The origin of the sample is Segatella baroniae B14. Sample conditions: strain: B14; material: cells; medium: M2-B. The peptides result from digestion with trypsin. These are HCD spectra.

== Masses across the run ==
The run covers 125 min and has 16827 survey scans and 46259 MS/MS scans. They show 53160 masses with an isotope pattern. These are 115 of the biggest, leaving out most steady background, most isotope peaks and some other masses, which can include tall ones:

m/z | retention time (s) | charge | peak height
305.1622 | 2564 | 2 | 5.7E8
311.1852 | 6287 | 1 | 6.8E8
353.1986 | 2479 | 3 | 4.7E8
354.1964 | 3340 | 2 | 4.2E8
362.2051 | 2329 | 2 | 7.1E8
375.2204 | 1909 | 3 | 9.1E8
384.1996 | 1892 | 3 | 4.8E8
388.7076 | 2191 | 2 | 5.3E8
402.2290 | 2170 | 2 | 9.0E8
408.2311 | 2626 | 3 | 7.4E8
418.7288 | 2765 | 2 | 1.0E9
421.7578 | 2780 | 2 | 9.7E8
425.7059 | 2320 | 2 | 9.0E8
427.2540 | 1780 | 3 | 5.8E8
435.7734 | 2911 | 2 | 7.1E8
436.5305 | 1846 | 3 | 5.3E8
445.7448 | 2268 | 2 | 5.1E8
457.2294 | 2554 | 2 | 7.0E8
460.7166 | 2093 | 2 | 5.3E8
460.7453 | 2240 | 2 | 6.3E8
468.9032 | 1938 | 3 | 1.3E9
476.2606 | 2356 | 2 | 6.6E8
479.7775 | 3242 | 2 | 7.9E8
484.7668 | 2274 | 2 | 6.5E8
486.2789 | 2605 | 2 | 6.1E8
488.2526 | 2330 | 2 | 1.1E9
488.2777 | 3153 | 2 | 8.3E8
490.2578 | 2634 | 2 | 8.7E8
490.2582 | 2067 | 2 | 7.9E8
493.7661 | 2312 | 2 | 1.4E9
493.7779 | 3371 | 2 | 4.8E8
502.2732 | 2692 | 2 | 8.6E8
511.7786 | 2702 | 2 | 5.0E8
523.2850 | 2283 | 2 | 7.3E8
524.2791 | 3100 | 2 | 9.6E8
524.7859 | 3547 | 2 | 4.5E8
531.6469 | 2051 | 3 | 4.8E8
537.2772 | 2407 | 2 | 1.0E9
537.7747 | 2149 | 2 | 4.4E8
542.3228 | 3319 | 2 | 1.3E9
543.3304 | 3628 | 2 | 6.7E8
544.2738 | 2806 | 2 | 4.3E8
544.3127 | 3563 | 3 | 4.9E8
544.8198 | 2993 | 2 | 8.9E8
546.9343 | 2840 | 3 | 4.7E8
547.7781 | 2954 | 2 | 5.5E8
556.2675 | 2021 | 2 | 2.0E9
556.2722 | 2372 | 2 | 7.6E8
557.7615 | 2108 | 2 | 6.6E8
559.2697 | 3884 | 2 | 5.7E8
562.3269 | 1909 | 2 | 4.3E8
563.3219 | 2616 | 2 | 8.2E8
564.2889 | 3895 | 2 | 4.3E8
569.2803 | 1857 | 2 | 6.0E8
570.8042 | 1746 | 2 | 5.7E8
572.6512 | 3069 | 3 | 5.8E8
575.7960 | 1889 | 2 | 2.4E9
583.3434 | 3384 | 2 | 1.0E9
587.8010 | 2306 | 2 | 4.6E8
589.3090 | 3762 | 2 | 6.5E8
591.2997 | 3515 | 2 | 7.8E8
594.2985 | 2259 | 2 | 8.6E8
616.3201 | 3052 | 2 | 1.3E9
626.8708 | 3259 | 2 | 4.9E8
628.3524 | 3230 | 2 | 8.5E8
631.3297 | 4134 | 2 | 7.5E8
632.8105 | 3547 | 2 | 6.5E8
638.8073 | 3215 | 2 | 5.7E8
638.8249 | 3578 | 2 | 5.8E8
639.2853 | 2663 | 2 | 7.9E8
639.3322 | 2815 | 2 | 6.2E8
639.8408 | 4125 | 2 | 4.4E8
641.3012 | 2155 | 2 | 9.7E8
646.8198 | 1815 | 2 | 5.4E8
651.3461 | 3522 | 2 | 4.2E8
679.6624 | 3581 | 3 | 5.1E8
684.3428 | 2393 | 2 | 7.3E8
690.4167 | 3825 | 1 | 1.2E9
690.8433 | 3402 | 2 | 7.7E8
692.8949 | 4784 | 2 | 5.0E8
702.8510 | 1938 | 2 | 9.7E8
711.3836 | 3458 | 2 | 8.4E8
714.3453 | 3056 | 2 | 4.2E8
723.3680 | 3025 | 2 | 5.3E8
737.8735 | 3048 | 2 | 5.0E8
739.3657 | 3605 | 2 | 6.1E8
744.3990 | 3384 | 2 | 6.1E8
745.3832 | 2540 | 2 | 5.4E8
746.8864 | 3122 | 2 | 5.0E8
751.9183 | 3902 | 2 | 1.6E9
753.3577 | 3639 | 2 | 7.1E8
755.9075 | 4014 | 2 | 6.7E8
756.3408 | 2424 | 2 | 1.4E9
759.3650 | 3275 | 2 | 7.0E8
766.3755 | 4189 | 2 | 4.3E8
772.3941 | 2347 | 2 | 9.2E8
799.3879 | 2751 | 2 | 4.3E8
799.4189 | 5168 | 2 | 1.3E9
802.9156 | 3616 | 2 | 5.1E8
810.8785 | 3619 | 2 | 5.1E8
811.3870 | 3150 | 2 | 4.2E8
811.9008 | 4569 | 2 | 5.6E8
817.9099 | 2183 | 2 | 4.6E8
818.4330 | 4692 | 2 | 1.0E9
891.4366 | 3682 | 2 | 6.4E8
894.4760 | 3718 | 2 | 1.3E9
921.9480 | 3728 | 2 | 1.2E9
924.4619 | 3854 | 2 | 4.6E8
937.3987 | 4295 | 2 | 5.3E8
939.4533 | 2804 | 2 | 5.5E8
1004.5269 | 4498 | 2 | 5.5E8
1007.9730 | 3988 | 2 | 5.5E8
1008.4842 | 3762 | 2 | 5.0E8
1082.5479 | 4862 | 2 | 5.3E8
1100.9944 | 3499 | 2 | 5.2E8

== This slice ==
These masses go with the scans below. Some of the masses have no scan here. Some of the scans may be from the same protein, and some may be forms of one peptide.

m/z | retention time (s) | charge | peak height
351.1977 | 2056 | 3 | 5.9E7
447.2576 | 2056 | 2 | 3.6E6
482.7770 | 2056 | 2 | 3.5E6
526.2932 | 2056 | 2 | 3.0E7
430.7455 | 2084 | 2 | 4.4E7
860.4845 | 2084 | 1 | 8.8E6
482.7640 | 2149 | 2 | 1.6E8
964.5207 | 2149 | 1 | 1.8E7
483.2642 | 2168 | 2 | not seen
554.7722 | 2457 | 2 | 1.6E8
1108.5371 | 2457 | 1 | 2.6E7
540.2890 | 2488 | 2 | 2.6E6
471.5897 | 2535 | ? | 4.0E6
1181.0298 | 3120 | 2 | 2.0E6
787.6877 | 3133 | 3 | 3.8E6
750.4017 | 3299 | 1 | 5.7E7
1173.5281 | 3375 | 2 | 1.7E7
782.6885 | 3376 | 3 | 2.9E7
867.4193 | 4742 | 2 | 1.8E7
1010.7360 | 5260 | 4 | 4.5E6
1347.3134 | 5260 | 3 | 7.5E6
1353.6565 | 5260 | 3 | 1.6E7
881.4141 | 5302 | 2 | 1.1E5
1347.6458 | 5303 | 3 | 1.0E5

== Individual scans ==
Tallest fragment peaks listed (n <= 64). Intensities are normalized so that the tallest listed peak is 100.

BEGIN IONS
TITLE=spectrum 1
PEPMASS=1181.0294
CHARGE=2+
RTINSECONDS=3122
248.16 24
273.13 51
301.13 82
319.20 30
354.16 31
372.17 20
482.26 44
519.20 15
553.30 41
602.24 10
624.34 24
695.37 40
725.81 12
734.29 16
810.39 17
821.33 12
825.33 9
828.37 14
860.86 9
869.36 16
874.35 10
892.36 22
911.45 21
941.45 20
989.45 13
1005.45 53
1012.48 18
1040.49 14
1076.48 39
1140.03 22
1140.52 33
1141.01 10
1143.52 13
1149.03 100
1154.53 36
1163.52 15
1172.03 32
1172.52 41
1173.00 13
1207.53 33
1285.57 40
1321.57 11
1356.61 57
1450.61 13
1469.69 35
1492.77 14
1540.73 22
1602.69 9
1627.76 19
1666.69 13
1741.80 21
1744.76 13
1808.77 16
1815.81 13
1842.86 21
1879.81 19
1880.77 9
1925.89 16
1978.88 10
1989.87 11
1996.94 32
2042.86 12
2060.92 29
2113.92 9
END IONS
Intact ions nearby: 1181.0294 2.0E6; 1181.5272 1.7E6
Match: HYAM[+15.9949]TNSALAMNETDAAAYATK
Assignment confidence: 99%
Not ruled out: none in contention
From: Putative RagA protein (PBR_0001, D8DXH1, Segatella baroniae)
Fragment ions: 1149.03 [precursor-CH4SO++]; 301.13 [b2]; 1356.61 [y13]; 1005.45 [b9]; 273.13 [a2]; 482.26 [y4]; 553.30 [y5]; 1172.52 [precursor-NH3++]; 1285.57 [y12]; 695.37 [y7]; 1076.48 [b10]; 1154.53 [y11]; 1469.69 [y14]; 1207.53 [b11]; 1996.94 [y20-CH4SO]; 1172.03 [precursor-H2O++]; 354.16 [b3-H2O]; 319.20 [y3]; 2060.92 [y20]; 624.34 [y6]; 248.16 [y2]; 892.36 [b8]; 1540.73 [y15]; 1741.80 [y17]; 911.45 [y9]; 1842.86 [y18]; 372.17 [b3]; 941.45 [b9-CH4SO]; 1627.76 [y16]; 1879.81 [b18]; 1012.48 [b10-CH4SO]; 810.39 [y8]; 734.29 [b6]; 869.36 [b16++]; 1808.77 [b17]; 1925.89 [y19-CH4SO]; 519.20 [b4]; 1040.49 [y10]; 828.37 [b8-CH4SO]; 1666.69 [b15]; 1744.76 [b17-CH4SO]; 1143.52 [b11-CH4SO]; 1450.61 [b13]; 2042.86 [b19]; 821.33 [b7]; 725.81 [b13++]; 1321.57 [b12]; 1989.87 [y19]; 874.35 [b8-H2O]; 602.24 [b5-H2O]; 860.86 [b16-NH3++]; 1602.69 [b15-CH4SO]; 825.33 [b15-NH3++]

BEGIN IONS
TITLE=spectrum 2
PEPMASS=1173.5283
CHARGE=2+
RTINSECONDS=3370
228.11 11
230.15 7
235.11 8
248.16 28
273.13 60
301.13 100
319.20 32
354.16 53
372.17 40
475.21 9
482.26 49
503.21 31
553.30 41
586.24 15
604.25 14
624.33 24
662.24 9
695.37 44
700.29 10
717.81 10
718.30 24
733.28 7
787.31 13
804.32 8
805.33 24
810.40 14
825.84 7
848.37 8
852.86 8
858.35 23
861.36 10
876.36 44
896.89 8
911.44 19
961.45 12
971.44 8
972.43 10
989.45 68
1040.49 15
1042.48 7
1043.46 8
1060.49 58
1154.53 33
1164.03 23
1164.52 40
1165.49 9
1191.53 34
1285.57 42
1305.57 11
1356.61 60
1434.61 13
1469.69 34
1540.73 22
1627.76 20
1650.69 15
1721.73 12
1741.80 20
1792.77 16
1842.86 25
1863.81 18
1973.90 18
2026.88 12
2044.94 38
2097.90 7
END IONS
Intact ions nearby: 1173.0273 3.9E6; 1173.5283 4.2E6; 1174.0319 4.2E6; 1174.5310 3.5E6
Match: HYAMTNSALAMNETDAAAYATK picked at isotope +1
Assignment confidence: 99%
Not ruled out: none in contention
From: Putative RagA protein (PBR_0001, D8DXH1, Segatella baroniae)
Fragment ions: 301.13 [b2]; 989.45 [b9]; 273.13 [a2]; 1356.61 [y13]; 1060.49 [b10]; 354.16 [b3-H2O]; 482.26 [y4]; 876.36 [b8]; 695.37 [y7]; 1285.57 [y12]; 553.30 [y5]; 372.17 [b3]; 1164.52 [precursor-NH3++]; 2044.94 [y20]; 1191.53 [b11]; 1469.69 [y14]; 1154.53 [y11]; 319.20 [y3]; 503.21 [b4]; 248.16 [y2]; 1842.86 [y18]; 718.30 [b6]; 624.33 [y6]; 805.33 [b7]; 858.35 [b8-H2O]; 1164.03 [precursor-H2O++]; 1540.73 [y15]; 1627.76 [y16]; 1741.80 [y17]; 911.44 [y9]; 1863.81 [b18]; 1973.90 [y19]; 1792.77 [b17]; 1650.69 [b15]; 586.24 [b5-H2O]; 1040.49 [y10]; 604.25 [b5]; 810.40 [y8]; 1434.61 [b13]; 961.45 [a9]; 1721.73 [b16]; 1305.57 [b12]; 861.36 [b16++]; 717.81 [b13++]; 700.29 [b6-H2O]; 972.43 [b9-NH3]; 475.21 [a4]; 848.37 [a8]; 235.11 [internal-YA]; 971.44 [b9-H2O]; 896.89 [b17++]; 852.86 [b16-NH3++]; 1043.46 [b10-NH3]; 825.84 [b15++]; 2097.90 [b20]; 1042.48 [b10-H2O]; 230.15 [y2-H2O]

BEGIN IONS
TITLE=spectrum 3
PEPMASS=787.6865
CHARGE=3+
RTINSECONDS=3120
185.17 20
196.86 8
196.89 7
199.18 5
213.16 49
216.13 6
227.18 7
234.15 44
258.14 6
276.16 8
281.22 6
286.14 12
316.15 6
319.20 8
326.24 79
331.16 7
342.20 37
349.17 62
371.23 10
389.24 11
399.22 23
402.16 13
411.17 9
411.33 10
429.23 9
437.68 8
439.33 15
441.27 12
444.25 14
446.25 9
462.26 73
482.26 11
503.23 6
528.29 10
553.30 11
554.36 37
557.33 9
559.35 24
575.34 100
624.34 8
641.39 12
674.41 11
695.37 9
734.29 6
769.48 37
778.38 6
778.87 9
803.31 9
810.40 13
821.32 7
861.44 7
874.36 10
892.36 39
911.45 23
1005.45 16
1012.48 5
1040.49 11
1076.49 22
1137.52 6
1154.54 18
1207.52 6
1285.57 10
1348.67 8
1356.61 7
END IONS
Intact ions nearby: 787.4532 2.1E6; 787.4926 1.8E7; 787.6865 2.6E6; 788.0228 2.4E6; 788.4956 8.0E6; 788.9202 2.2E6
The same neutral mass as scan 1, in a different charge state and at about the same time. Shared peaks include that scan's y6, y7, y8, y9, y10, y11, y12 and y13.
Match: HYAM[+15.9949]TNSALAMNETDAAAYATK
Assignment confidence: 99%
Not ruled out: none in contention
From: Putative RagA protein (PBR_0001, D8DXH1, Segatella baroniae)
Fragment ions: 892.36 [b8]; 911.45 [y9]; 1076.49 [b10]; 1154.54 [y11]; 1005.45 [b9]; 402.16 [b7-H2O++]; 810.40 [y8]; 553.30 [y5]; 1040.49 [y10]; 482.26 [y4]; 1285.57 [y12]; 874.36 [b8-H2O]; 695.37 [y7]; 411.17 [b7++]; 803.31 [b7-H2O]; 624.34 [y6]; 437.68 [b8-H2O++]; 319.20 [y3]; 821.32 [b7]; 1356.61 [y13]; 734.29 [b6]; 503.23 [b9++]; 1137.52 [y11-NH3]; 1207.52 [b11]; 1012.48 [b10-CH4SO]

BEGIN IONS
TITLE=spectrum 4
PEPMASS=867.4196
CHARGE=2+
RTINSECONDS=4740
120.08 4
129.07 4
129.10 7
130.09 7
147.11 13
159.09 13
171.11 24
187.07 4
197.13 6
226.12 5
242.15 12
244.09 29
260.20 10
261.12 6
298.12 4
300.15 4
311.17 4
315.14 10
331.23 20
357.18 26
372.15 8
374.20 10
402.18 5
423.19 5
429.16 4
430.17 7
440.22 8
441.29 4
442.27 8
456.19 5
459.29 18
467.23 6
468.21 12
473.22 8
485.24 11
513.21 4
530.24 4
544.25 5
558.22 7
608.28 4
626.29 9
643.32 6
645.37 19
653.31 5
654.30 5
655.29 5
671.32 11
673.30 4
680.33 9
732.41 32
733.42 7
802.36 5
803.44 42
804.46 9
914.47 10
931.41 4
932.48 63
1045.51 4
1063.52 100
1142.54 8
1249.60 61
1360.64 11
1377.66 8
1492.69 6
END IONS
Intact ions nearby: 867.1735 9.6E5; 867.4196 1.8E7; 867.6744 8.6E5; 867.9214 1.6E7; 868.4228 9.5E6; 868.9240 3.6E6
Match: LGADQWMEASWQALK
Assignment confidence: 99%
Not ruled out: none in contention
From: Putative RagA protein (PBR_0001, D8DXH1, Segatella baroniae)
Fragment ions: 1063.52 [y9]; 932.48 [y8]; 1249.60 [y10]; 803.44 [y7]; 732.41 [y6]; 244.09 [internal-DQ]; 357.18 [b4]; 171.11 [b2]; 331.23 [y3]; 645.37 [y5]; 459.29 [y4]; 159.09 [Imm-W]; 147.11 [y1]; 242.15 [b3]; 468.21 [b5-NH3]; 671.32 [b6]; 1360.64 [y11-NH3]; 485.24 [b5]; 260.20 [y2]; 914.47 [y8-H2O]; 315.14 [internal-QW]; 680.33 [y11-H2O++]; 1377.66 [y11]; 473.22 [internal-ASWQ]; 442.27 [y4-NH3]; 372.15 [internal-GADQ]; 130.09 [y1-NH3]; 430.17 [internal-DQW]; 129.10 [y1-H2O]; 1492.69 [y12]; 467.23 [b5-H2O]; 643.32 [a6]; 802.36 [b7]; 402.18 [internal-SWQ]; 653.31 [b6-H2O]; 441.29 [y4-H2O]; 1045.51 [y9-H2O]; 187.07 [internal-AD]; 931.41 [b8]; 129.07 [internal-GA]

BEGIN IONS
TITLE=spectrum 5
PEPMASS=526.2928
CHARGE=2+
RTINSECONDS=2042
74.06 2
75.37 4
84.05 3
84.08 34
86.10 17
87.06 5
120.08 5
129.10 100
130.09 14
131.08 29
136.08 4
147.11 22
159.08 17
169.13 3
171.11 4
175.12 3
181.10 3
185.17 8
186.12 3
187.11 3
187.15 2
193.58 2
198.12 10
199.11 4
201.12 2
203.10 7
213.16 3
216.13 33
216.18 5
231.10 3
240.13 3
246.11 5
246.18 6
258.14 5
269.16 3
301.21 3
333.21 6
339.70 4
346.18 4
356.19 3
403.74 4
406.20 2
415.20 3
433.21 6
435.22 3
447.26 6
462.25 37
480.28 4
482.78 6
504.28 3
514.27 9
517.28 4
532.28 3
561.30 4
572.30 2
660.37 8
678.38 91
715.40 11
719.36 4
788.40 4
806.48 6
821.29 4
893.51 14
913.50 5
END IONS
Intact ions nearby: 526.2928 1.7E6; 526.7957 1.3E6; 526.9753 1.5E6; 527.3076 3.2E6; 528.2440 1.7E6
Match: SASKPTFSVK
Assignment confidence: 99%
Not ruled out: none in contention
From: Putative RagA protein (PBR_0001, D8DXH1, Segatella baroniae)
Fragment ions: 129.10 [y1-H2O]; 678.38 [y6]; 84.08 [Imm-K-NH3]; 216.13 [internal-SK]; 131.08 [a2]; 147.11 [y1]; 159.08 [b2]; 893.51 [y8]; 130.09 [y1-NH3]; 198.12 [internal-SK-H2O]; 660.37 [y6-H2O]; 447.26 [y8++]; 433.21 [internal-PTFS]; 333.21 [y3]; 482.78 [y9++]; 246.18 [y2]; 806.48 [y7]; 246.11 [b3]; 120.08 [Imm-F]; 403.74 [y7++]; 339.70 [y6++]; 199.11 [internal-PT]; 171.11 [internal-PT-CO]; 480.28 [y4]; 346.18 [internal-PTF]; 435.22 [internal-TFSV]; 356.19 [b4-H2O]; 181.10 [internal-PT-H2O]; 187.11 [internal-SV]; 532.28 [internal-PTFSV]; 74.06 [Imm-T]

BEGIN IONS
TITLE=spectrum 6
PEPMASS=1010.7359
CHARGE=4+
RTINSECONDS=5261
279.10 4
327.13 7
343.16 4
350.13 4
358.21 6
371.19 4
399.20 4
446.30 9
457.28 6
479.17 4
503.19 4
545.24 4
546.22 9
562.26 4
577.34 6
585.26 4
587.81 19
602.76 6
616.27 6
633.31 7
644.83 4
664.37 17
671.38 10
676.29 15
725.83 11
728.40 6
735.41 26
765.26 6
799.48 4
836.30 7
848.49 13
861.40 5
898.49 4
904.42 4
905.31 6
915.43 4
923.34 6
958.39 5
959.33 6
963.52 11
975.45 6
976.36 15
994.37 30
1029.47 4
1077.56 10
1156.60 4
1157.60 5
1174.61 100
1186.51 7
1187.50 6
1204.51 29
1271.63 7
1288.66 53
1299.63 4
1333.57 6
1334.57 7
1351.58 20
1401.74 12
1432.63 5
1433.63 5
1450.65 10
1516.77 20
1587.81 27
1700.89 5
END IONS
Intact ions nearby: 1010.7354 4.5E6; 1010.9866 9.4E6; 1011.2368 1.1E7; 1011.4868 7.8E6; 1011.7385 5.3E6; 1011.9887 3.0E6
Match: YDAEGNDASAPLFVVDGVAYNGNIADINPNDIASMSVLK
Assignment confidence: 99%
Not ruled out: none in contention
From: Putative RagA protein (PBR_0001, D8DXH1, Segatella baroniae)
Fragment ions: 1174.61 [y11]; 1288.66 [y12]; 994.37 [b10]; 1204.51 [b12]; 1587.81 [y15]; 735.41 [y7]; 1516.77 [y14]; 1351.58 [b13]; 587.81 [y11++]; 664.37 [y6]; 976.36 [b10-H2O]; 848.49 [y8]; 1401.74 [y13]; 963.52 [y9]; 1450.65 [b14]; 671.38 [internal-PLFVVD]; 1077.56 [y10]; 446.30 [y4]; 327.13 [internal-PND]; 1334.57 [b13-NH3]; 1186.51 [b12-H2O]; 1271.63 [y12-NH3]; 923.34 [b9]; 358.21 [internal-PLF]; 1333.57 [b13-H2O]; 765.26 [b7]; 457.28 [internal-PLFV]; 577.34 [y5]; 1433.63 [b14-NH3]; 1432.63 [b14-H2O]; 1700.89 [y16]; 1157.60 [y11-NH3]; 343.16 [internal-DIN]; 479.17 [b4]; 371.19 [internal-VVDG]; 279.10 [b2]; 644.83 [y12++]; 1156.60 [y11-H2O]; 350.13 [b3]; 399.20 [internal-NGNI]

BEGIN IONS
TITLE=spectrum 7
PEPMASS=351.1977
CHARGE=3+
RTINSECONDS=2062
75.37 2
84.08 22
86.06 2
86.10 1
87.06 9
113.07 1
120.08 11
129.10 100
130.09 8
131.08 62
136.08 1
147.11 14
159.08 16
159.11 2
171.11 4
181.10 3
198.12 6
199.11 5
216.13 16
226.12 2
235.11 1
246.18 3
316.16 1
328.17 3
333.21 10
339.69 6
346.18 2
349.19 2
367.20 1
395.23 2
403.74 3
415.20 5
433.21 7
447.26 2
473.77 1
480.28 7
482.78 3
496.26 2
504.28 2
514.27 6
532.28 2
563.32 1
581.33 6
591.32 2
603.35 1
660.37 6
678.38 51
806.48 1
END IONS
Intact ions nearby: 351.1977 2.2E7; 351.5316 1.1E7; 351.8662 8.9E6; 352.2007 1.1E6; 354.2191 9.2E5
Same neutral mass as scan 5, at another charge and at about the same time. Shared peaks include that scan's y3, y4, y6, y6++, y7, y7++, y8++ and y9++.
Match: SASKPTFSVK
Assignment confidence: 99%
Not ruled out: none in contention
From: Putative RagA protein (PBR_0001, D8DXH1, Segatella baroniae)
Fragment ions: 129.10 [y1-H2O]; 131.08 [a2]; 678.38 [y6]; 84.08 [Imm-K-NH3]; 216.13 [internal-SK]; 159.08 [b2]; 147.11 [y1]; 120.08 [Imm-F]; 333.21 [y3]; 130.09 [y1-NH3]; 480.28 [y4]; 433.21 [internal-PTFS]; 198.12 [internal-SK-H2O]; 339.69 [y6++]; 660.37 [y6-H2O]; 581.33 [y5]; 199.11 [internal-PT]; 171.11 [internal-PT-CO]; 181.10 [internal-PT-H2O]; 246.18 [y2]; 482.78 [y9++]; 403.74 [y7++]; 328.17 [internal-PTF-H2O]; 346.18 [internal-PTF]; 532.28 [internal-PTFSV]; 447.26 [y8++]; 395.23 [y7-NH3++]; 235.11 [internal-FS]; 806.48 [y7]; 473.77 [y9-H2O++]; 563.32 [y5-H2O]

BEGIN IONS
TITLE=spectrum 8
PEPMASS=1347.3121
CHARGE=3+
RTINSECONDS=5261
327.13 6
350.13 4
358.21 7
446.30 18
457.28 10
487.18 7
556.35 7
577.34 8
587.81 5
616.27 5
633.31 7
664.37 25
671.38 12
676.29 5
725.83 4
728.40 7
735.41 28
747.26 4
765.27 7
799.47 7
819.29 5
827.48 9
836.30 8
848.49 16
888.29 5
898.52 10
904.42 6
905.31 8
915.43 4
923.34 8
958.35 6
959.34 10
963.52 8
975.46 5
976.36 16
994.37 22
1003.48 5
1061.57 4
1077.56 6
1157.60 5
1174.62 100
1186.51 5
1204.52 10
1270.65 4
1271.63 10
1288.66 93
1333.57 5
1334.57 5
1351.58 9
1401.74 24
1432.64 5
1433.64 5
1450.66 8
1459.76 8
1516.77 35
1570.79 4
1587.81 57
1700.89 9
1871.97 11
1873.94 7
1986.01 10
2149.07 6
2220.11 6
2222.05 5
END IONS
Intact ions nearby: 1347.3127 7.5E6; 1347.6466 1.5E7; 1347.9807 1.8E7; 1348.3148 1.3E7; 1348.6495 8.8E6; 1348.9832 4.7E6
The same neutral mass as scan 6, in a different charge state and at about the same time. Recurring here: that scan's y10, y11, y11++, y12, y13, y14, y15 and y16.
Match: YDAEGNDASAPLFVVDGVAYNGNIADINPNDIASMSVLK
Assignment confidence: 99%
Not ruled out: none in contention
From: Putative RagA protein (PBR_0001, D8DXH1, Segatella baroniae)
Fragment ions: 1174.62 [y11]; 1288.66 [y12]; 1587.81 [y15]; 1516.77 [y14]; 735.41 [y7]; 664.37 [y6]; 1401.74 [y13]; 994.37 [b10]; 446.30 [y4]; 976.36 [b10-H2O]; 848.49 [y8]; 671.38 [internal-PLFVVD]; 1871.97 [y18]; 1986.01 [y19]; 1204.52 [b12]; 457.28 [internal-PLFV]; 1271.63 [y12-NH3]; 1351.58 [b13]; 1700.89 [y16]; 963.52 [y9]; 1450.66 [b14]; 923.34 [b9]; 577.34 [y5]; 556.35 [internal-PLFVV]; 358.21 [internal-PLF]; 765.27 [b7]; 2149.07 [y20]; 2220.11 [y21]; 327.13 [internal-PND]; 1077.56 [y10]; 1433.64 [b14-NH3]; 1334.57 [b13-NH3]; 1186.51 [b12-H2O]; 1432.64 [b14-H2O]; 1157.60 [y11-NH3]; 1333.57 [b13-H2O]; 587.81 [y11++]; 350.13 [b3]; 747.26 [b7-H2O]; 1570.79 [y15-NH3]; 1270.65 [y12-H2O]

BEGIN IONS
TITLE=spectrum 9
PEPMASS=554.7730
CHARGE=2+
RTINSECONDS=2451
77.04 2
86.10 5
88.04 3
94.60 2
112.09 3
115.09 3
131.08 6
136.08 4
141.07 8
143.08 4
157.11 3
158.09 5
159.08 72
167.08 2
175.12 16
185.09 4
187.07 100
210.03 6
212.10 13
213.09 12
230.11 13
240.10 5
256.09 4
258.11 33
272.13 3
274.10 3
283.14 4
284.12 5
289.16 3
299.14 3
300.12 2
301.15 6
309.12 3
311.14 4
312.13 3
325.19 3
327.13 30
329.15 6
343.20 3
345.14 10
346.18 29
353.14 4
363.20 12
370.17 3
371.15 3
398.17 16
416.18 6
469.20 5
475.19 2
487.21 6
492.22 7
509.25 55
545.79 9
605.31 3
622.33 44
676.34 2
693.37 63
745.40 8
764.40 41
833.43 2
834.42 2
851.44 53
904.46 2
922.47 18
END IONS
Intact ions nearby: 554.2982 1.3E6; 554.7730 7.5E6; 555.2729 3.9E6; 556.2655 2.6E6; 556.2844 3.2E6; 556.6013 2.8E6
Match: DAASAALYGNR
Assignment confidence: 99%
Not ruled out: none in contention
From: Putative RagA protein (PBR_0001, D8DXH1, Segatella baroniae)
Fragment ions: 187.07 [b2]; 159.08 [a2]; 693.37 [y6]; 509.25 [y4]; 851.44 [y8]; 622.33 [y5]; 764.40 [y7]; 258.11 [b3]; 327.13 [b4-H2O]; 346.18 [y3]; 922.47 [y9]; 175.12 [y1]; 398.17 [b5-H2O]; 230.11 [a3]; 345.14 [b4]; 492.22 [y4-NH3]; 329.15 [y3-NH3]; 487.21 [b6]; 301.15 [internal-AASA]; 416.18 [b5]; 86.10 [Imm-L/I]; 469.20 [b6-H2O]; 240.10 [b3-H2O]; 158.09 [y1-NH3]; 136.08 [Imm-Y]; 143.08 [internal-AA]; 289.16 [y2]; 112.09 [Imm-R-NH3]; 272.13 [y2-NH3]; 115.09 [internal-AA-CO]; 88.04 [a1]; 157.11 [y1-H2O]; 343.20 [internal-SAAL]; 605.31 [y5-NH3]; 834.42 [y8-NH3]; 676.34 [y6-NH3]; 833.43 [y8-H2O]; 904.46 [y9-H2O]

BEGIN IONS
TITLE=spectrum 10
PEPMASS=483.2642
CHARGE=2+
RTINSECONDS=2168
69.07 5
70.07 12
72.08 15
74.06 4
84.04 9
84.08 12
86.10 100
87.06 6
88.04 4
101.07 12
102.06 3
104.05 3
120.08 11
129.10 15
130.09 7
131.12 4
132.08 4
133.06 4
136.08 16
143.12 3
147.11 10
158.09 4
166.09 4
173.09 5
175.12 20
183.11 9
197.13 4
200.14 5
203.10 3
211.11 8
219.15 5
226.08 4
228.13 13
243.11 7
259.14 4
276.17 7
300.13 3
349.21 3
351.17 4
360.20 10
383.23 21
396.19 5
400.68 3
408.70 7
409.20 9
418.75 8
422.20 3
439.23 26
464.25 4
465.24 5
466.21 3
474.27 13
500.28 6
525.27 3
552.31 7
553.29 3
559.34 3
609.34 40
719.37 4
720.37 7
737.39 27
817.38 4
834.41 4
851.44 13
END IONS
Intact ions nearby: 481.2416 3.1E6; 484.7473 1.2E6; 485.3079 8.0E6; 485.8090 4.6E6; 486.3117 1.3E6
Match: INQGIYTR picked at isotope +1
Assignment confidence: 99%
Not ruled out: none in contention
From: Putative RagA protein (PBR_0001, D8DXH1, Segatella baroniae)
Fragment ions: 86.10 [Imm-L/I]; 609.34 [y5]; 737.39 [y6]; 439.23 [y3]; 175.12 [y1]; 136.08 [Imm-Y]; 228.13 [b2]; 851.44 [y7]; 101.07 [Imm-Q]; 360.20 [y6-H2O++]; 84.04 [Imm-Q-NH3]; 211.11 [b2-NH3]; 720.37 [y6-NH3]; 552.31 [y4]; 276.17 [y2]; 243.11 [internal-NQ]; 87.06 [Imm-N]; 396.19 [b4-NH3]; 200.14 [a2]; 74.06 [Imm-T]; 834.41 [y7-NH3]; 259.14 [y2-NH3]; 158.09 [y1-NH3]; 300.13 [internal-NQG]; 422.20 [y3-NH3]

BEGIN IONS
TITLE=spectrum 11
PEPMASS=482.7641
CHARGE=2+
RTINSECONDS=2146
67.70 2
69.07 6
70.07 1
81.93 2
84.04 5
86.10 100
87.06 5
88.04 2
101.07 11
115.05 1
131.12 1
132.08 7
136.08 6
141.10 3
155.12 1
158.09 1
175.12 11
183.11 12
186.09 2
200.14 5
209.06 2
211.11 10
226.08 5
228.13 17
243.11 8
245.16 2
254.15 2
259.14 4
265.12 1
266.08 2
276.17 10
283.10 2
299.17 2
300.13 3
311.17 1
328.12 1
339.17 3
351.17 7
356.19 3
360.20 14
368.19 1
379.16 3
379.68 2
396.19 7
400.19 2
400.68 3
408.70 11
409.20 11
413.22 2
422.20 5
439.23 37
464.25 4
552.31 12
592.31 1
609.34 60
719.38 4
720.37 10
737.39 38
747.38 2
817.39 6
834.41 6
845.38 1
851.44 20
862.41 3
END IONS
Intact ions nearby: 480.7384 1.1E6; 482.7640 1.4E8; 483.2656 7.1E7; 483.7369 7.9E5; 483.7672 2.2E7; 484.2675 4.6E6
Match: INQGIYTR
Assignment confidence: 99%
Not ruled out: none in contention
From: Putative RagA protein (PBR_0001, D8DXH1, Segatella baroniae)
Fragment ions: 86.10 [Imm-L/I]; 609.34 [y5]; 737.39 [y6]; 439.23 [y3]; 851.44 [y7]; 228.13 [b2]; 360.20 [y6-H2O++]; 552.31 [y4]; 175.12 [y1]; 101.07 [Imm-Q]; 720.37 [y6-NH3]; 276.17 [y2]; 211.11 [b2-NH3]; 243.11 [internal-NQ]; 396.19 [b4-NH3]; 834.41 [y7-NH3]; 136.08 [Imm-Y]; 84.04 [Imm-Q-NH3]; 200.14 [a2]; 422.20 [y3-NH3]; 87.06 [Imm-N]; 719.38 [y6-H2O]; 259.14 [y2-NH3]; 339.17 [b3-NH3]; 300.13 [internal-NQG]; 356.19 [b3]; 413.22 [b4]; 299.17 [internal-QGI]; 186.09 [internal-QG]; 158.09 [y1-NH3]; 265.12 [internal-YT]; 592.31 [y5-NH3]

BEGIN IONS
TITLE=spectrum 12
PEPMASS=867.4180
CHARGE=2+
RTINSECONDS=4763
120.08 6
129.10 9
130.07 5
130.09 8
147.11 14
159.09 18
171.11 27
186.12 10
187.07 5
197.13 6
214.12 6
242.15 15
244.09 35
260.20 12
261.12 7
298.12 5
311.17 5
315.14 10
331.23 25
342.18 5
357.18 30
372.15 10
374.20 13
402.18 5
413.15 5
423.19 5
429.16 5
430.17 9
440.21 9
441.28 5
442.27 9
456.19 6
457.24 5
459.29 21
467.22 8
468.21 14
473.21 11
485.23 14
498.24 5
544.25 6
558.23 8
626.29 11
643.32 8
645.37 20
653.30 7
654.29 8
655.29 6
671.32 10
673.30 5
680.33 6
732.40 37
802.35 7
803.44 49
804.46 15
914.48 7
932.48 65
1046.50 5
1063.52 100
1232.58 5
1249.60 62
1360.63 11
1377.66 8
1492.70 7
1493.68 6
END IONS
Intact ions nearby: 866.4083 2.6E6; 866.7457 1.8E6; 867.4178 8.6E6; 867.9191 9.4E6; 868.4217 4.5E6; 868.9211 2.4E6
The same precursor as scan 4 and at about the same time. Recurring here: that scan's y5, y6, y7, y8, y9, y10, y11 and y12.
Match: LGADQWMEASWQALK
Assignment confidence: 99%
Not ruled out: none in contention
From: Putative RagA protein (PBR_0001, D8DXH1, Segatella baroniae)
Fragment ions: 1063.52 [y9]; 932.48 [y8]; 1249.60 [y10]; 803.44 [y7]; 732.40 [y6]; 244.09 [internal-DQ]; 357.18 [b4]; 171.11 [b2]; 331.23 [y3]; 459.29 [y4]; 645.37 [y5]; 159.09 [Imm-W]; 242.15 [b3]; 468.21 [b5-NH3]; 147.11 [y1]; 485.23 [b5]; 260.20 [y2]; 1360.63 [y11-NH3]; 473.21 [internal-ASWQ]; 671.32 [b6]; 372.15 [internal-GADQ]; 129.10 [y1-H2O]; 430.17 [internal-DQW]; 442.27 [y4-NH3]; 130.09 [y1-NH3]; 467.22 [b5-H2O]; 643.32 [a6]; 1377.66 [y11]; 802.35 [b7]; 653.30 [b6-H2O]; 1492.70 [y12]; 680.33 [y11-H2O++]; 1232.58 [y10-NH3]; 402.18 [internal-SWQ]; 1046.50 [y9-NH3]; 441.28 [y4-H2O]; 187.07 [internal-AD]

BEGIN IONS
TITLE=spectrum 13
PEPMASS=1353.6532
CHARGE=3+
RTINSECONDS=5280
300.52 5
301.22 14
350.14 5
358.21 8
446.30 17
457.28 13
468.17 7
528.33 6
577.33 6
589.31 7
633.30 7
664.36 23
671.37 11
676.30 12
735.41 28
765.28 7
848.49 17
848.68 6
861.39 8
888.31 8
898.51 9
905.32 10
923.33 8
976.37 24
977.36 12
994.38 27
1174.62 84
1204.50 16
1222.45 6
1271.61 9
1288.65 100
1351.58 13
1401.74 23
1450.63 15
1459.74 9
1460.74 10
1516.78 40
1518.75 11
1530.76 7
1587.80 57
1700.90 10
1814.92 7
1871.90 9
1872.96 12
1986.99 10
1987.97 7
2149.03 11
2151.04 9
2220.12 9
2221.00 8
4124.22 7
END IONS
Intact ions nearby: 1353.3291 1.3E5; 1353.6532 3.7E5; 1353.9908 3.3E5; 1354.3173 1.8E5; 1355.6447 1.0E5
Match: YDAEGNDASAP[+15.9949]LFVVDGVAYNGNIADINPNDIASMSVLK picked at isotope +3
Assignment confidence: 90%
Not ruled out: none in contention
From: Putative RagA protein (PBR_0001, D8DXH1, Segatella baroniae)
Fragment ions: 1288.65 [y12]; 1174.62 [y11]; 1587.80 [y15]; 1516.78 [y14]; 735.41 [y7]; 994.38 [b10]; 976.37 [b10-H2O]; 1401.74 [y13]; 664.36 [y6]; 848.49 [y8]; 446.30 [y4]; 977.36 [b10-NH3]; 2149.03 [y20]; 1700.90 [y16]; 905.32 [b9-H2O]; 2220.12 [y21]; 1271.61 [y12-NH3]; 923.33 [b9]; 765.28 [b7]; 1814.92 [y17]; 577.33 [y5]; 350.14 [b3]

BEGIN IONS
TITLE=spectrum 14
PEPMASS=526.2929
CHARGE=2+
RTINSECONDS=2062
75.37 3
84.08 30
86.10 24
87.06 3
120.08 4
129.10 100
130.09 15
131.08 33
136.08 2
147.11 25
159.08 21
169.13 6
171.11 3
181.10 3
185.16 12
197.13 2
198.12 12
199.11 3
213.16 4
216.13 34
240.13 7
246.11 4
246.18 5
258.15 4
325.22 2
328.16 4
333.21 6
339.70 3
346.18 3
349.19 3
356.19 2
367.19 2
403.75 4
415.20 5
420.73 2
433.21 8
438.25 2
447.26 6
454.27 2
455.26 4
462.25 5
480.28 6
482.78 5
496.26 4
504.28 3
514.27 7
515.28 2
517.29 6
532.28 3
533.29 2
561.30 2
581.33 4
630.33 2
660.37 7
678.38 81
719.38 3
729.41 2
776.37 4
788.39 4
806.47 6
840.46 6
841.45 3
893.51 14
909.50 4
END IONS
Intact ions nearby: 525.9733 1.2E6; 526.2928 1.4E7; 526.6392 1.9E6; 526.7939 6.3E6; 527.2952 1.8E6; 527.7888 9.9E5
The same neutral mass as scan 7, at another charge and at about the same time. The peaks in common include that scan's y3, y4, y5, y6, y6++, y7++, y8++ and y9++.
Match: SASKPTFSVK
Assignment confidence: 99%
Not ruled out: none in contention
From: Putative RagA protein (PBR_0001, D8DXH1, Segatella baroniae)
Fragment ions: 129.10 [y1-H2O]; 678.38 [y6]; 216.13 [internal-SK]; 131.08 [a2]; 84.08 [Imm-K-NH3]; 147.11 [y1]; 159.08 [b2]; 130.09 [y1-NH3]; 893.51 [y8]; 198.12 [internal-SK-H2O]; 433.21 [internal-PTFS]; 660.37 [y6-H2O]; 447.26 [y8++]; 333.21 [y3]; 517.29 [precursor-H2O++]; 480.28 [y4]; 482.78 [y9++]; 246.18 [y2]; 581.33 [y5]; 403.75 [y7++]; 246.11 [b3]; 120.08 [Imm-F]; 328.16 [internal-PTF-H2O]; 788.39 [b8-H2O]; 532.28 [internal-PTFSV]; 181.10 [internal-PT-H2O]; 346.18 [internal-PTF]; 199.11 [internal-PT]; 339.70 [y6++]; 171.11 [internal-PT-CO]; 719.38 [b7]; 438.25 [y8-H2O++]; 356.19 [b4-H2O]

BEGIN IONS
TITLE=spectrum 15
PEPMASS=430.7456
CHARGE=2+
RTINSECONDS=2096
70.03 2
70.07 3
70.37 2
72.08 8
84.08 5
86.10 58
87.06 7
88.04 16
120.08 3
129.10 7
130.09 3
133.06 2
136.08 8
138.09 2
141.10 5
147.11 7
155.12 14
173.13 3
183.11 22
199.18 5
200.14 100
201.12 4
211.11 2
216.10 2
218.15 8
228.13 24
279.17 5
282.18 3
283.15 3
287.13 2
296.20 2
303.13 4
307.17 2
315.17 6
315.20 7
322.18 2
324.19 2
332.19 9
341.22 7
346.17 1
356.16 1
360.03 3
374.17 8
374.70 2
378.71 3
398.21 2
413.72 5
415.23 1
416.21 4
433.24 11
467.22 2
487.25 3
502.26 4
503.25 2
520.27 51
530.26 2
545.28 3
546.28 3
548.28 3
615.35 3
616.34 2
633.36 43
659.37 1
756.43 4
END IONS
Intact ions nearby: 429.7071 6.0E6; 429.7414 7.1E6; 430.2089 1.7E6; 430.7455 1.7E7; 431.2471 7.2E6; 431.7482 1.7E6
Match: NLISTNAK
Assignment confidence: 99%
Not ruled out: none in contention
From: Putative RagA protein (PBR_0001, D8DXH1, Segatella baroniae)
Fragment ions: 200.14 [a2]; 86.10 [Imm-L/I]; 520.27 [y5]; 633.36 [y6]; 228.13 [b2]; 433.24 [y4]; 332.19 [y3]; 218.15 [y2]; 374.17 [internal-STNA]; 341.22 [b3]; 87.06 [a1]; 129.10 [y1-H2O]; 147.11 [y1]; 315.17 [y3-NH3]; 84.08 [Imm-K-NH3]; 303.13 [internal-STN]; 502.26 [y5-H2O]; 416.21 [y4-NH3]; 201.12 [y2-NH3]; 615.35 [y6-H2O]; 130.09 [y1-NH3]; 503.25 [y5-NH3]; 324.19 [b3-NH3]; 287.13 [internal-TNA]; 216.10 [internal-TN]; 211.11 [b2-NH3]; 415.23 [y4-H2O]

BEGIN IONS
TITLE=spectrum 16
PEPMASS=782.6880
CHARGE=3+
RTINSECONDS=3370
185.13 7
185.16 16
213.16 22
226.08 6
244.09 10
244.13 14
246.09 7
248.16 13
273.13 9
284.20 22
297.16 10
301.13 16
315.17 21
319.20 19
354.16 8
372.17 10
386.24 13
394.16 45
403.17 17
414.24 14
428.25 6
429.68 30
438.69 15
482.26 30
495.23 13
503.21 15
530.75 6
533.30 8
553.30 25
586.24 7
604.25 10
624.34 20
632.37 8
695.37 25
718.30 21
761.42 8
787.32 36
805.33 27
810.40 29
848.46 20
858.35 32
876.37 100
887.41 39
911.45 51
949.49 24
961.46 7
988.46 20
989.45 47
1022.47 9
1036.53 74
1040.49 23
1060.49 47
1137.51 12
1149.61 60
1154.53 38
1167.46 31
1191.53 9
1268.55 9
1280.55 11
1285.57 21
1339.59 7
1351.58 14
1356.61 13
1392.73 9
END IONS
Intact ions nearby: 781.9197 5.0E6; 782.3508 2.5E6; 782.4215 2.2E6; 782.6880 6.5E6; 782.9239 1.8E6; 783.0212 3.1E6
Match: HYAMTNSALAMNETDAAAYATK picked at isotope +1
Assignment confidence: 99%
Not ruled out: none in contention
From: Putative RagA protein (PBR_0001, D8DXH1, Segatella baroniae)
Fragment ions: 876.37 [b8]; 911.45 [y9]; 1060.49 [b10]; 989.45 [b9]; 394.16 [b7-H2O++]; 1154.53 [y11]; 787.32 [b7-H2O]; 858.35 [b8-H2O]; 429.68 [b8-H2O++]; 482.26 [y4]; 810.40 [y8]; 805.33 [b7]; 553.30 [y5]; 695.37 [y7]; 1040.49 [y10]; 718.30 [b6]; 1285.57 [y12]; 624.34 [y6]; 319.20 [y3]; 403.17 [b7++]; 301.13 [b2]; 438.69 [b8++]; 503.21 [b4]; 1356.61 [y13]; 248.16 [y2]; 495.23 [b9++]; 1137.51 [y11-NH3]; 604.25 [b5]; 372.17 [b3]; 244.09 [internal-NE]; 1191.53 [b11]; 273.13 [a2]; 1268.55 [y12-NH3]; 1022.47 [y10-H2O]; 354.16 [b3-H2O]; 1339.59 [y13-NH3]; 961.46 [a9]; 586.24 [b5-H2O]; 246.09 [internal-MN]; 185.13 [internal-AL]; 530.75 [b10++]; 226.08 [internal-NE-H2O]

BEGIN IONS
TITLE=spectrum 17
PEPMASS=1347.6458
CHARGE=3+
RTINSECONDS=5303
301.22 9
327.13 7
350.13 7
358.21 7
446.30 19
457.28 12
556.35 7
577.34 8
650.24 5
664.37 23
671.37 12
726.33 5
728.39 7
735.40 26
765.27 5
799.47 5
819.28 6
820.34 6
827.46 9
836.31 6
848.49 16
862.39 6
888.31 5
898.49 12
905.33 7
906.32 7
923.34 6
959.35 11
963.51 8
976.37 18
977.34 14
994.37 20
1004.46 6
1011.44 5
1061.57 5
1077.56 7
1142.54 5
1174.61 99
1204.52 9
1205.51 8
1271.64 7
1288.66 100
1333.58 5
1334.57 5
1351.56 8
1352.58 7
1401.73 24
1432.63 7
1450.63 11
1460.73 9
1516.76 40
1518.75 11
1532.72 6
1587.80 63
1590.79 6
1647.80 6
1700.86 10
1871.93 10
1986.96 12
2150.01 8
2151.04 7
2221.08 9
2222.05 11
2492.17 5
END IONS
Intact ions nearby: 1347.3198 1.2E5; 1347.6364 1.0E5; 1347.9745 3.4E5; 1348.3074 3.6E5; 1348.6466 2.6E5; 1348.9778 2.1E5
Relative to scan 6, this peptide measures about 1.00 Da heavier. Recurring here: that scan's y9, y10, y11, y12, y13, y14, y15 and y16.
Match: YDAEGNDASAPLFVVDGVAYN[+0.9840]GNIADINPNDIASMSVLK
Assignment confidence: 70%
Not ruled out: YDAEGNDASAPLFVVDGVAYNGNIADINPNDIASMSVLK picked at isotope +1 [15%]
From: Putative RagA protein (PBR_0001, D8DXH1, Segatella baroniae)
Fragment ions for the leading candidate: 1288.66 [y12]; 1174.61 [y11]; 1587.80 [y15]; 1516.76 [y14]; 735.40 [y7]; 1401.73 [y13]; 664.37 [y6]; 994.37 [b10]; 446.30 [y4]; 976.37 [b10-H2O]; 848.49 [y8]; 977.34 [b10-NH3]; 457.28 [internal-PLFV]; 1986.96 [y19]; 671.37 [internal-PLFVVD]; 1450.63 [b14]; 1700.86 [y16]; 1871.93 [y18]; 1204.52 [b12]; 2221.08 [y21]; 963.51 [y9]; 2150.01 [y20]; 1351.56 [b13]; 577.34 [y5]; 327.13 [internal-PND]; 556.35 [internal-PLFVV]; 1077.56 [y10]; 350.13 [b3]; 906.32 [b9-NH3]; 358.21 [internal-PLF]; 905.33 [b9-H2O]; 1432.63 [b14-H2O]; 1271.64 [y12-NH3]; 923.34 [b9]; 819.28 [b8-NH3]; 836.31 [b8]; 765.27 [b7]; 1334.57 [b13-NH3]; 2492.17 [y24]; 650.24 [b6]; 1333.58 [b13-H2O]

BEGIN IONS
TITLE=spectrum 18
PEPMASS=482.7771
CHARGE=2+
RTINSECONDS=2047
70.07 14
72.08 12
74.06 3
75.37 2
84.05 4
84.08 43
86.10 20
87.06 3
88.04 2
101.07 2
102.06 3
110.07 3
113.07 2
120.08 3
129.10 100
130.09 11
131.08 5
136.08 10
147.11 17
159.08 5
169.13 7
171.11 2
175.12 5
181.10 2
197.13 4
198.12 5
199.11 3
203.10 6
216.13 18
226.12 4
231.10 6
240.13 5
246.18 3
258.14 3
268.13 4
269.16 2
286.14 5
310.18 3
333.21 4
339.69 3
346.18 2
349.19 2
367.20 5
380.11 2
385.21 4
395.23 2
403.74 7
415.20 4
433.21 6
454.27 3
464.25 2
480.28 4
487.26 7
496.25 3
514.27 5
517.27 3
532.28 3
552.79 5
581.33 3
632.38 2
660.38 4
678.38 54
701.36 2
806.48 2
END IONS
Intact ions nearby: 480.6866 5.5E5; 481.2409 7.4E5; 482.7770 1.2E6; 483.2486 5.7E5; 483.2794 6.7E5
Compared with scan 5, the neutral mass is about 87.03 Da lighter. The two peak together, so the shorter may have broken off the longer in the ion source. Recurring here: that scan's y1, y2, y3, y4, y6, y6++, y7 and y7++. Moved by the same mass: that scan's b3 to 159.08 (b2 here).
Match: ASKPTFSVK
Assignment confidence: 99%
Not ruled out: none in contention
From: Putative RagA protein (PBR_0001, D8DXH1, Segatella baroniae)
Fragment ions: 129.10 [y1-H2O]; 678.38 [y6]; 84.08 [Imm-K-NH3]; 147.11 [y1]; 70.07 [Imm-P]; 72.08 [Imm-V]; 130.09 [y1-NH3]; 403.74 [y7++]; 433.21 [internal-PTFS]; 367.20 [b4-NH3]; 159.08 [b2]; 131.08 [a2]; 660.38 [y6-H2O]; 333.21 [y3]; 480.28 [y4]; 581.33 [y5]; 532.28 [internal-PTFSV]; 339.69 [y6++]; 120.08 [Imm-F]; 74.06 [Imm-T]; 246.18 [y2]; 269.16 [b3-H2O]; 806.48 [y7]; 395.23 [y7-NH3++]; 346.18 [internal-PTF]; 701.36 [b7-H2O]

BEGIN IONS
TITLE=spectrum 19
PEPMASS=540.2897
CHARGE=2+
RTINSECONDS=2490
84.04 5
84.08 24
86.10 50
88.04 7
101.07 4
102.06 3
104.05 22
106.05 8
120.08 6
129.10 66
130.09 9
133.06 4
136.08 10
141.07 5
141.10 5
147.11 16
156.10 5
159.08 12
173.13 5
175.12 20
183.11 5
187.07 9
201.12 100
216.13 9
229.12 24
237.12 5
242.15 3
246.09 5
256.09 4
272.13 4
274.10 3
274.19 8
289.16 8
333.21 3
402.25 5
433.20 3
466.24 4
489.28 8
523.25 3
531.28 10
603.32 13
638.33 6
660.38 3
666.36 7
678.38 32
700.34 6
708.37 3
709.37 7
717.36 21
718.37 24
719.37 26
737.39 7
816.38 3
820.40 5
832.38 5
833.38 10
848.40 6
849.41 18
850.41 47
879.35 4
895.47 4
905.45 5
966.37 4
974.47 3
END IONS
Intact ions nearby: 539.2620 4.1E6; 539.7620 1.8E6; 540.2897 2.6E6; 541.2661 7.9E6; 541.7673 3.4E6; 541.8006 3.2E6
Relative to scan 7, the neutral mass is about 27.99 Da heavier. Shared peaks include that scan's b2, y1, y3 and y6.
Match: SAS[+27.9949]KPTFSVK
Assignment confidence: 50%
Not ruled out: S[+27.9949]ASKPTFSVK [10%]; [+27.9949]-SASKPTFSVK [5%]
From: Putative RagA protein (PBR_0001, D8DXH1, Segatella baroniae), if the peptide is right
Fragment ions for the leading candidate: 129.10 [y1-H2O]; 678.38 [y6]; 84.08 [Imm-K-NH3]; 147.11 [y1]; 159.08 [b2]; 531.28 [precursor-H2O++]; 130.09 [y1-NH3]; 120.08 [Imm-F]; 141.07 [b2-H2O]; 256.09 [b3-H2O]; 274.10 [b3]; 660.38 [y6-H2O]; 333.21 [y3]

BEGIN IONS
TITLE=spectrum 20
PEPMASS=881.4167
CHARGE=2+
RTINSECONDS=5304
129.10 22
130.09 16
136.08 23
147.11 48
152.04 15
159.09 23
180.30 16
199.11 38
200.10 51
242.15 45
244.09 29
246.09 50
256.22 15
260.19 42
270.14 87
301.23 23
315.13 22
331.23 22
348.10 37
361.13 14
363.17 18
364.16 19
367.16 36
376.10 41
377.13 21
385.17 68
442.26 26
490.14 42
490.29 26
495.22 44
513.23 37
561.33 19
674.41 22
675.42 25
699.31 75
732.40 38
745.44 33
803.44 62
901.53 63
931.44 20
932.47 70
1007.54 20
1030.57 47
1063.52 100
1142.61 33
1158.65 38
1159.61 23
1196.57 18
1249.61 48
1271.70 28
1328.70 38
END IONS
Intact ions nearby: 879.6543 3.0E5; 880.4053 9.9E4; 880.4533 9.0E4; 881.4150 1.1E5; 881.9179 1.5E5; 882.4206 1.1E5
Relative to scan 4, this peptide measures about 27.99 Da heavier. The peaks in common include that scan's y1, y2, y3, y6, y7, y8, y9 and y10. Moved by the same mass: scan 4's b2 to 199.11, b3 to 270.14, b4 to 385.17, b5 to 513.23, b6 to 699.31.
Match: [+27.9949]-LGADQWMEASWQALK
Assignment confidence: 90%
Not ruled out: none in contention
From: Putative RagA protein (PBR_0001, D8DXH1, Segatella baroniae)
Fragment ions: 1063.52 [y9]; 270.14 [b3]; 699.31 [b6]; 932.47 [y8]; 385.17 [b4]; 803.44 [y7]; 200.10 [internal-QA]; 1249.61 [y10]; 147.11 [y1]; 242.15 [a3]; 495.22 [b5-H2O]; 260.19 [y2]; 199.11 [b2]; 732.40 [y6]; 513.23 [b5]; 367.16 [b4-H2O]; 244.09 [internal-DQ]; 442.26 [y4-NH3]; 159.09 [Imm-W]; 129.10 [y1-H2O]; 315.13 [internal-ADQ]; 331.23 [y3]; 130.09 [y1-NH3]

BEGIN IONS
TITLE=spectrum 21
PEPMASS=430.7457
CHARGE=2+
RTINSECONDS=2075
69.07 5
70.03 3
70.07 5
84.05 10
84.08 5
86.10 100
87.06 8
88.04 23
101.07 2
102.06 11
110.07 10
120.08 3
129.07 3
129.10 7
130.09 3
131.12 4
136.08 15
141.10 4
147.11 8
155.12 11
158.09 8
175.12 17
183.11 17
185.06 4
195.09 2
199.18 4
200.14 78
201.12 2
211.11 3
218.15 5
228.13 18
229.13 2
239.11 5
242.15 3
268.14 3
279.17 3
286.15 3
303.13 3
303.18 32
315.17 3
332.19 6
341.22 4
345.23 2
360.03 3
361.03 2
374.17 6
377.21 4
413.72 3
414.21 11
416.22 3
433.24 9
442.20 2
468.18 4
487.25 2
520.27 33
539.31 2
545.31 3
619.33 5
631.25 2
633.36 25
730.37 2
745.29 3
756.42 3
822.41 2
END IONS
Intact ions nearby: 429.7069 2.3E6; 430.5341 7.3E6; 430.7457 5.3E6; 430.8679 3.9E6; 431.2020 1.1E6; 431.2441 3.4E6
The same precursor as scan 15 and at about the same time. Recurring here: scan 15's b2, b3, y1, y2, y3, y4, y5 and y6.
Match: NLISTNAK
Assignment confidence: 99%
Not ruled out: none in contention
From: Putative RagA protein (PBR_0001, D8DXH1, Segatella baroniae)
Fragment ions: 86.10 [Imm-L/I]; 200.14 [a2]; 520.27 [y5]; 633.36 [y6]; 228.13 [b2]; 433.24 [y4]; 87.06 [a1]; 147.11 [y1]; 129.10 [y1-H2O]; 332.19 [y3]; 374.17 [internal-STNA]; 84.08 [Imm-K-NH3]; 218.15 [y2]; 341.22 [b3]; 315.17 [y3-NH3]; 130.09 [y1-NH3]; 303.13 [internal-STN]; 211.11 [b2-NH3]; 416.22 [y4-NH3]; 201.12 [y2-NH3]

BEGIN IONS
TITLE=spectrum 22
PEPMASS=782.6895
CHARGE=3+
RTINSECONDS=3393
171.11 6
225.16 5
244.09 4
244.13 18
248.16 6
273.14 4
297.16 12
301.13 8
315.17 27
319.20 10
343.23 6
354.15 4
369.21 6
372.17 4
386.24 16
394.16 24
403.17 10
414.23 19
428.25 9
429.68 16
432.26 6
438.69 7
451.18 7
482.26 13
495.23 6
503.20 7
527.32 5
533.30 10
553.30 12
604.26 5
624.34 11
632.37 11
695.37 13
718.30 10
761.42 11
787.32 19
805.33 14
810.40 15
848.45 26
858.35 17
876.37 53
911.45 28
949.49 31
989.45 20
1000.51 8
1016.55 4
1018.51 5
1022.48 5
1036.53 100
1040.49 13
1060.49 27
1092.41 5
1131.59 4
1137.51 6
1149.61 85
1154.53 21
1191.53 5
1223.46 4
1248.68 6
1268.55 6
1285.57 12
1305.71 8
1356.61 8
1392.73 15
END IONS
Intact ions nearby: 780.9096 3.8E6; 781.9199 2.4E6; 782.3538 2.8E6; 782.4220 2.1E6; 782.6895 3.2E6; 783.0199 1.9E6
Match: HYAMTNSALAMNETDAAAYATK picked at isotope +1
Assignment confidence: 99%
Not ruled out: none in contention
From: Putative RagA protein (PBR_0001, D8DXH1, Segatella baroniae)
Fragment ions: 876.37 [b8]; 911.45 [y9]; 1060.49 [b10]; 394.16 [b7-H2O++]; 1154.53 [y11]; 989.45 [b9]; 787.32 [b7-H2O]; 858.35 [b8-H2O]; 429.68 [b8-H2O++]; 810.40 [y8]; 805.33 [b7]; 1040.49 [y10]; 482.26 [y4]; 695.37 [y7]; 553.30 [y5]; 1285.57 [y12]; 624.34 [y6]; 718.30 [b6]; 403.17 [b7++]; 319.20 [y3]; 301.13 [b2]; 1356.61 [y13]; 503.20 [b4]; 438.69 [b8++]; 495.23 [b9++]; 1137.51 [y11-NH3]; 1268.55 [y12-NH3]; 248.16 [y2]; 1191.53 [b11]; 1022.48 [y10-H2O]; 604.26 [b5]; 244.09 [internal-NE]; 372.17 [b3]; 273.14 [a2]; 354.15 [b3-H2O]

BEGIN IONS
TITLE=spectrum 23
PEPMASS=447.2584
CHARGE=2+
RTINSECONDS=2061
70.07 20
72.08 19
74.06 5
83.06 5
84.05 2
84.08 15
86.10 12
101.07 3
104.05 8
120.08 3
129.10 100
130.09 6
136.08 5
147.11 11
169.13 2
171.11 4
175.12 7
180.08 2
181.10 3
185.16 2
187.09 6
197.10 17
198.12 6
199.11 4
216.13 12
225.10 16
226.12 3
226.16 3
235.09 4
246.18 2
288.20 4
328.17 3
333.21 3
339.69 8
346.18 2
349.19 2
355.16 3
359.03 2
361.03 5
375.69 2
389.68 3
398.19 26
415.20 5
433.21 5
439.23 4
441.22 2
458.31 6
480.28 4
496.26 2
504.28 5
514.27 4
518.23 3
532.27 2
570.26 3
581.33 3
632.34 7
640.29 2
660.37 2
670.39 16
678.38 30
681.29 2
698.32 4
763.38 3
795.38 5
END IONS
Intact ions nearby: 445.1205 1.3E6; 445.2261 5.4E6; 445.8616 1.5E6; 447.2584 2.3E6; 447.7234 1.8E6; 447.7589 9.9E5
Against scan 18, this peptide measures about 71.04 Da lighter. The two peak together, so the shorter may have broken off the longer in the ion source. Shared peaks include that scan's y1, y2, y3, y4, y5, y6 and y6++.
Match: SKPTFSVK
Assignment confidence: 99%
Not ruled out: none in contention
From: Putative RagA protein (PBR_0001, D8DXH1, Segatella baroniae)
Fragment ions: 129.10 [y1-H2O]; 678.38 [y6]; 70.07 [Imm-P]; 72.08 [Imm-V]; 84.08 [Imm-K-NH3]; 216.13 [b2]; 147.11 [y1]; 339.69 [y6++]; 198.12 [b2-H2O]; 130.09 [y1-NH3]; 433.21 [internal-PTFS]; 74.06 [Imm-T]; 199.11 [b2-NH3]; 480.28 [y4]; 581.33 [y5]; 120.08 [Imm-F]; 333.21 [y3]; 328.17 [internal-PTF-H2O]; 660.37 [y6-H2O]; 346.18 [internal-PTF]; 246.18 [y2]

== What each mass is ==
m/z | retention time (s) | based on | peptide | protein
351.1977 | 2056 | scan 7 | SASKPTFSVK | Putative RagA protein (D8DXH1)
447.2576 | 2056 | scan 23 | SKPTFSVK | Putative RagA protein (D8DXH1)
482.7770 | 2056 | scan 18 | ASKPTFSVK | Putative RagA protein (D8DXH1)
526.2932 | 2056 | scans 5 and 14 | SASKPTFSVK | Putative RagA protein (D8DXH1)
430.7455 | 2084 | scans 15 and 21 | NLISTNAK | Putative RagA protein (D8DXH1)
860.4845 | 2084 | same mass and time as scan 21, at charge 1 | NLISTNAK | Putative RagA protein (D8DXH1)
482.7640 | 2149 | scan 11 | INQGIYTR | Putative RagA protein (D8DXH1)
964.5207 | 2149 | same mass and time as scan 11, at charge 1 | INQGIYTR | Putative RagA protein (D8DXH1)
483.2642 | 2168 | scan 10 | INQGIYTR picked at isotope +1 | Putative RagA protein (D8DXH1)
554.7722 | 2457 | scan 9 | DAASAALYGNR | Putative RagA protein (D8DXH1)
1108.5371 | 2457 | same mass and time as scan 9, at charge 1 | DAASAALYGNR | Putative RagA protein (D8DXH1)
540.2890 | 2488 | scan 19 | SAS[+27.9949]KPTFSVK (uncertain) | Putative RagA protein (D8DXH1), if the peptide is right
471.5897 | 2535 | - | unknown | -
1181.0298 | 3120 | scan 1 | HYAM[+15.9949]TNSALAMNETDAAAYATK | Putative RagA protein (D8DXH1)
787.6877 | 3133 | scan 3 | HYAM[+15.9949]TNSALAMNETDAAAYATK | Putative RagA protein (D8DXH1)
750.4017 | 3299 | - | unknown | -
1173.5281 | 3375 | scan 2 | HYAMTNSALAMNETDAAAYATK picked at isotope +1 | Putative RagA protein (D8DXH1)
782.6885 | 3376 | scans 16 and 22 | HYAMTNSALAMNETDAAAYATK picked at isotope +1 | Putative RagA protein (D8DXH1)
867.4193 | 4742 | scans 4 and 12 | LGADQWMEASWQALK | Putative RagA protein (D8DXH1)
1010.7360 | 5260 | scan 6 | YDAEGNDASAPLFVVDGVAYNGNIADINPNDIASMSVLK | Putative RagA protein (D8DXH1)
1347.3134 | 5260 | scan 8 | YDAEGNDASAPLFVVDGVAYNGNIADINPNDIASMSVLK | Putative RagA protein (D8DXH1)
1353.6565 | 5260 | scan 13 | YDAEGNDASAP[+15.9949]LFVVDGVAYNGNIADINPNDIASMSVLK picked at isotope +3 | Putative RagA protein (D8DXH1)
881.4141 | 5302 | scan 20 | [+27.9949]-LGADQWMEASWQALK | Putative RagA protein (D8DXH1)
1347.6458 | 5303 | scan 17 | YDAEGNDASAPLFVVDGVAYN[+0.9840]GNIADINPNDIASMSVLK (uncertain) | Putative RagA protein (D8DXH1)

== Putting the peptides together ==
- Scans 1, 2, 3, 4, 5, 6, 7, 8, 9, 10, 11, 12, 13, 14, 15, 16, 17, 18, 20, 21, 22 and 23: 9 peptides of Putative RagA protein (PBR_0001, D8DXH1, Segatella baroniae). These scans cover residues 167-216, 231-248 and 256-300 of its 943 residues. Scan 19 may belong here too.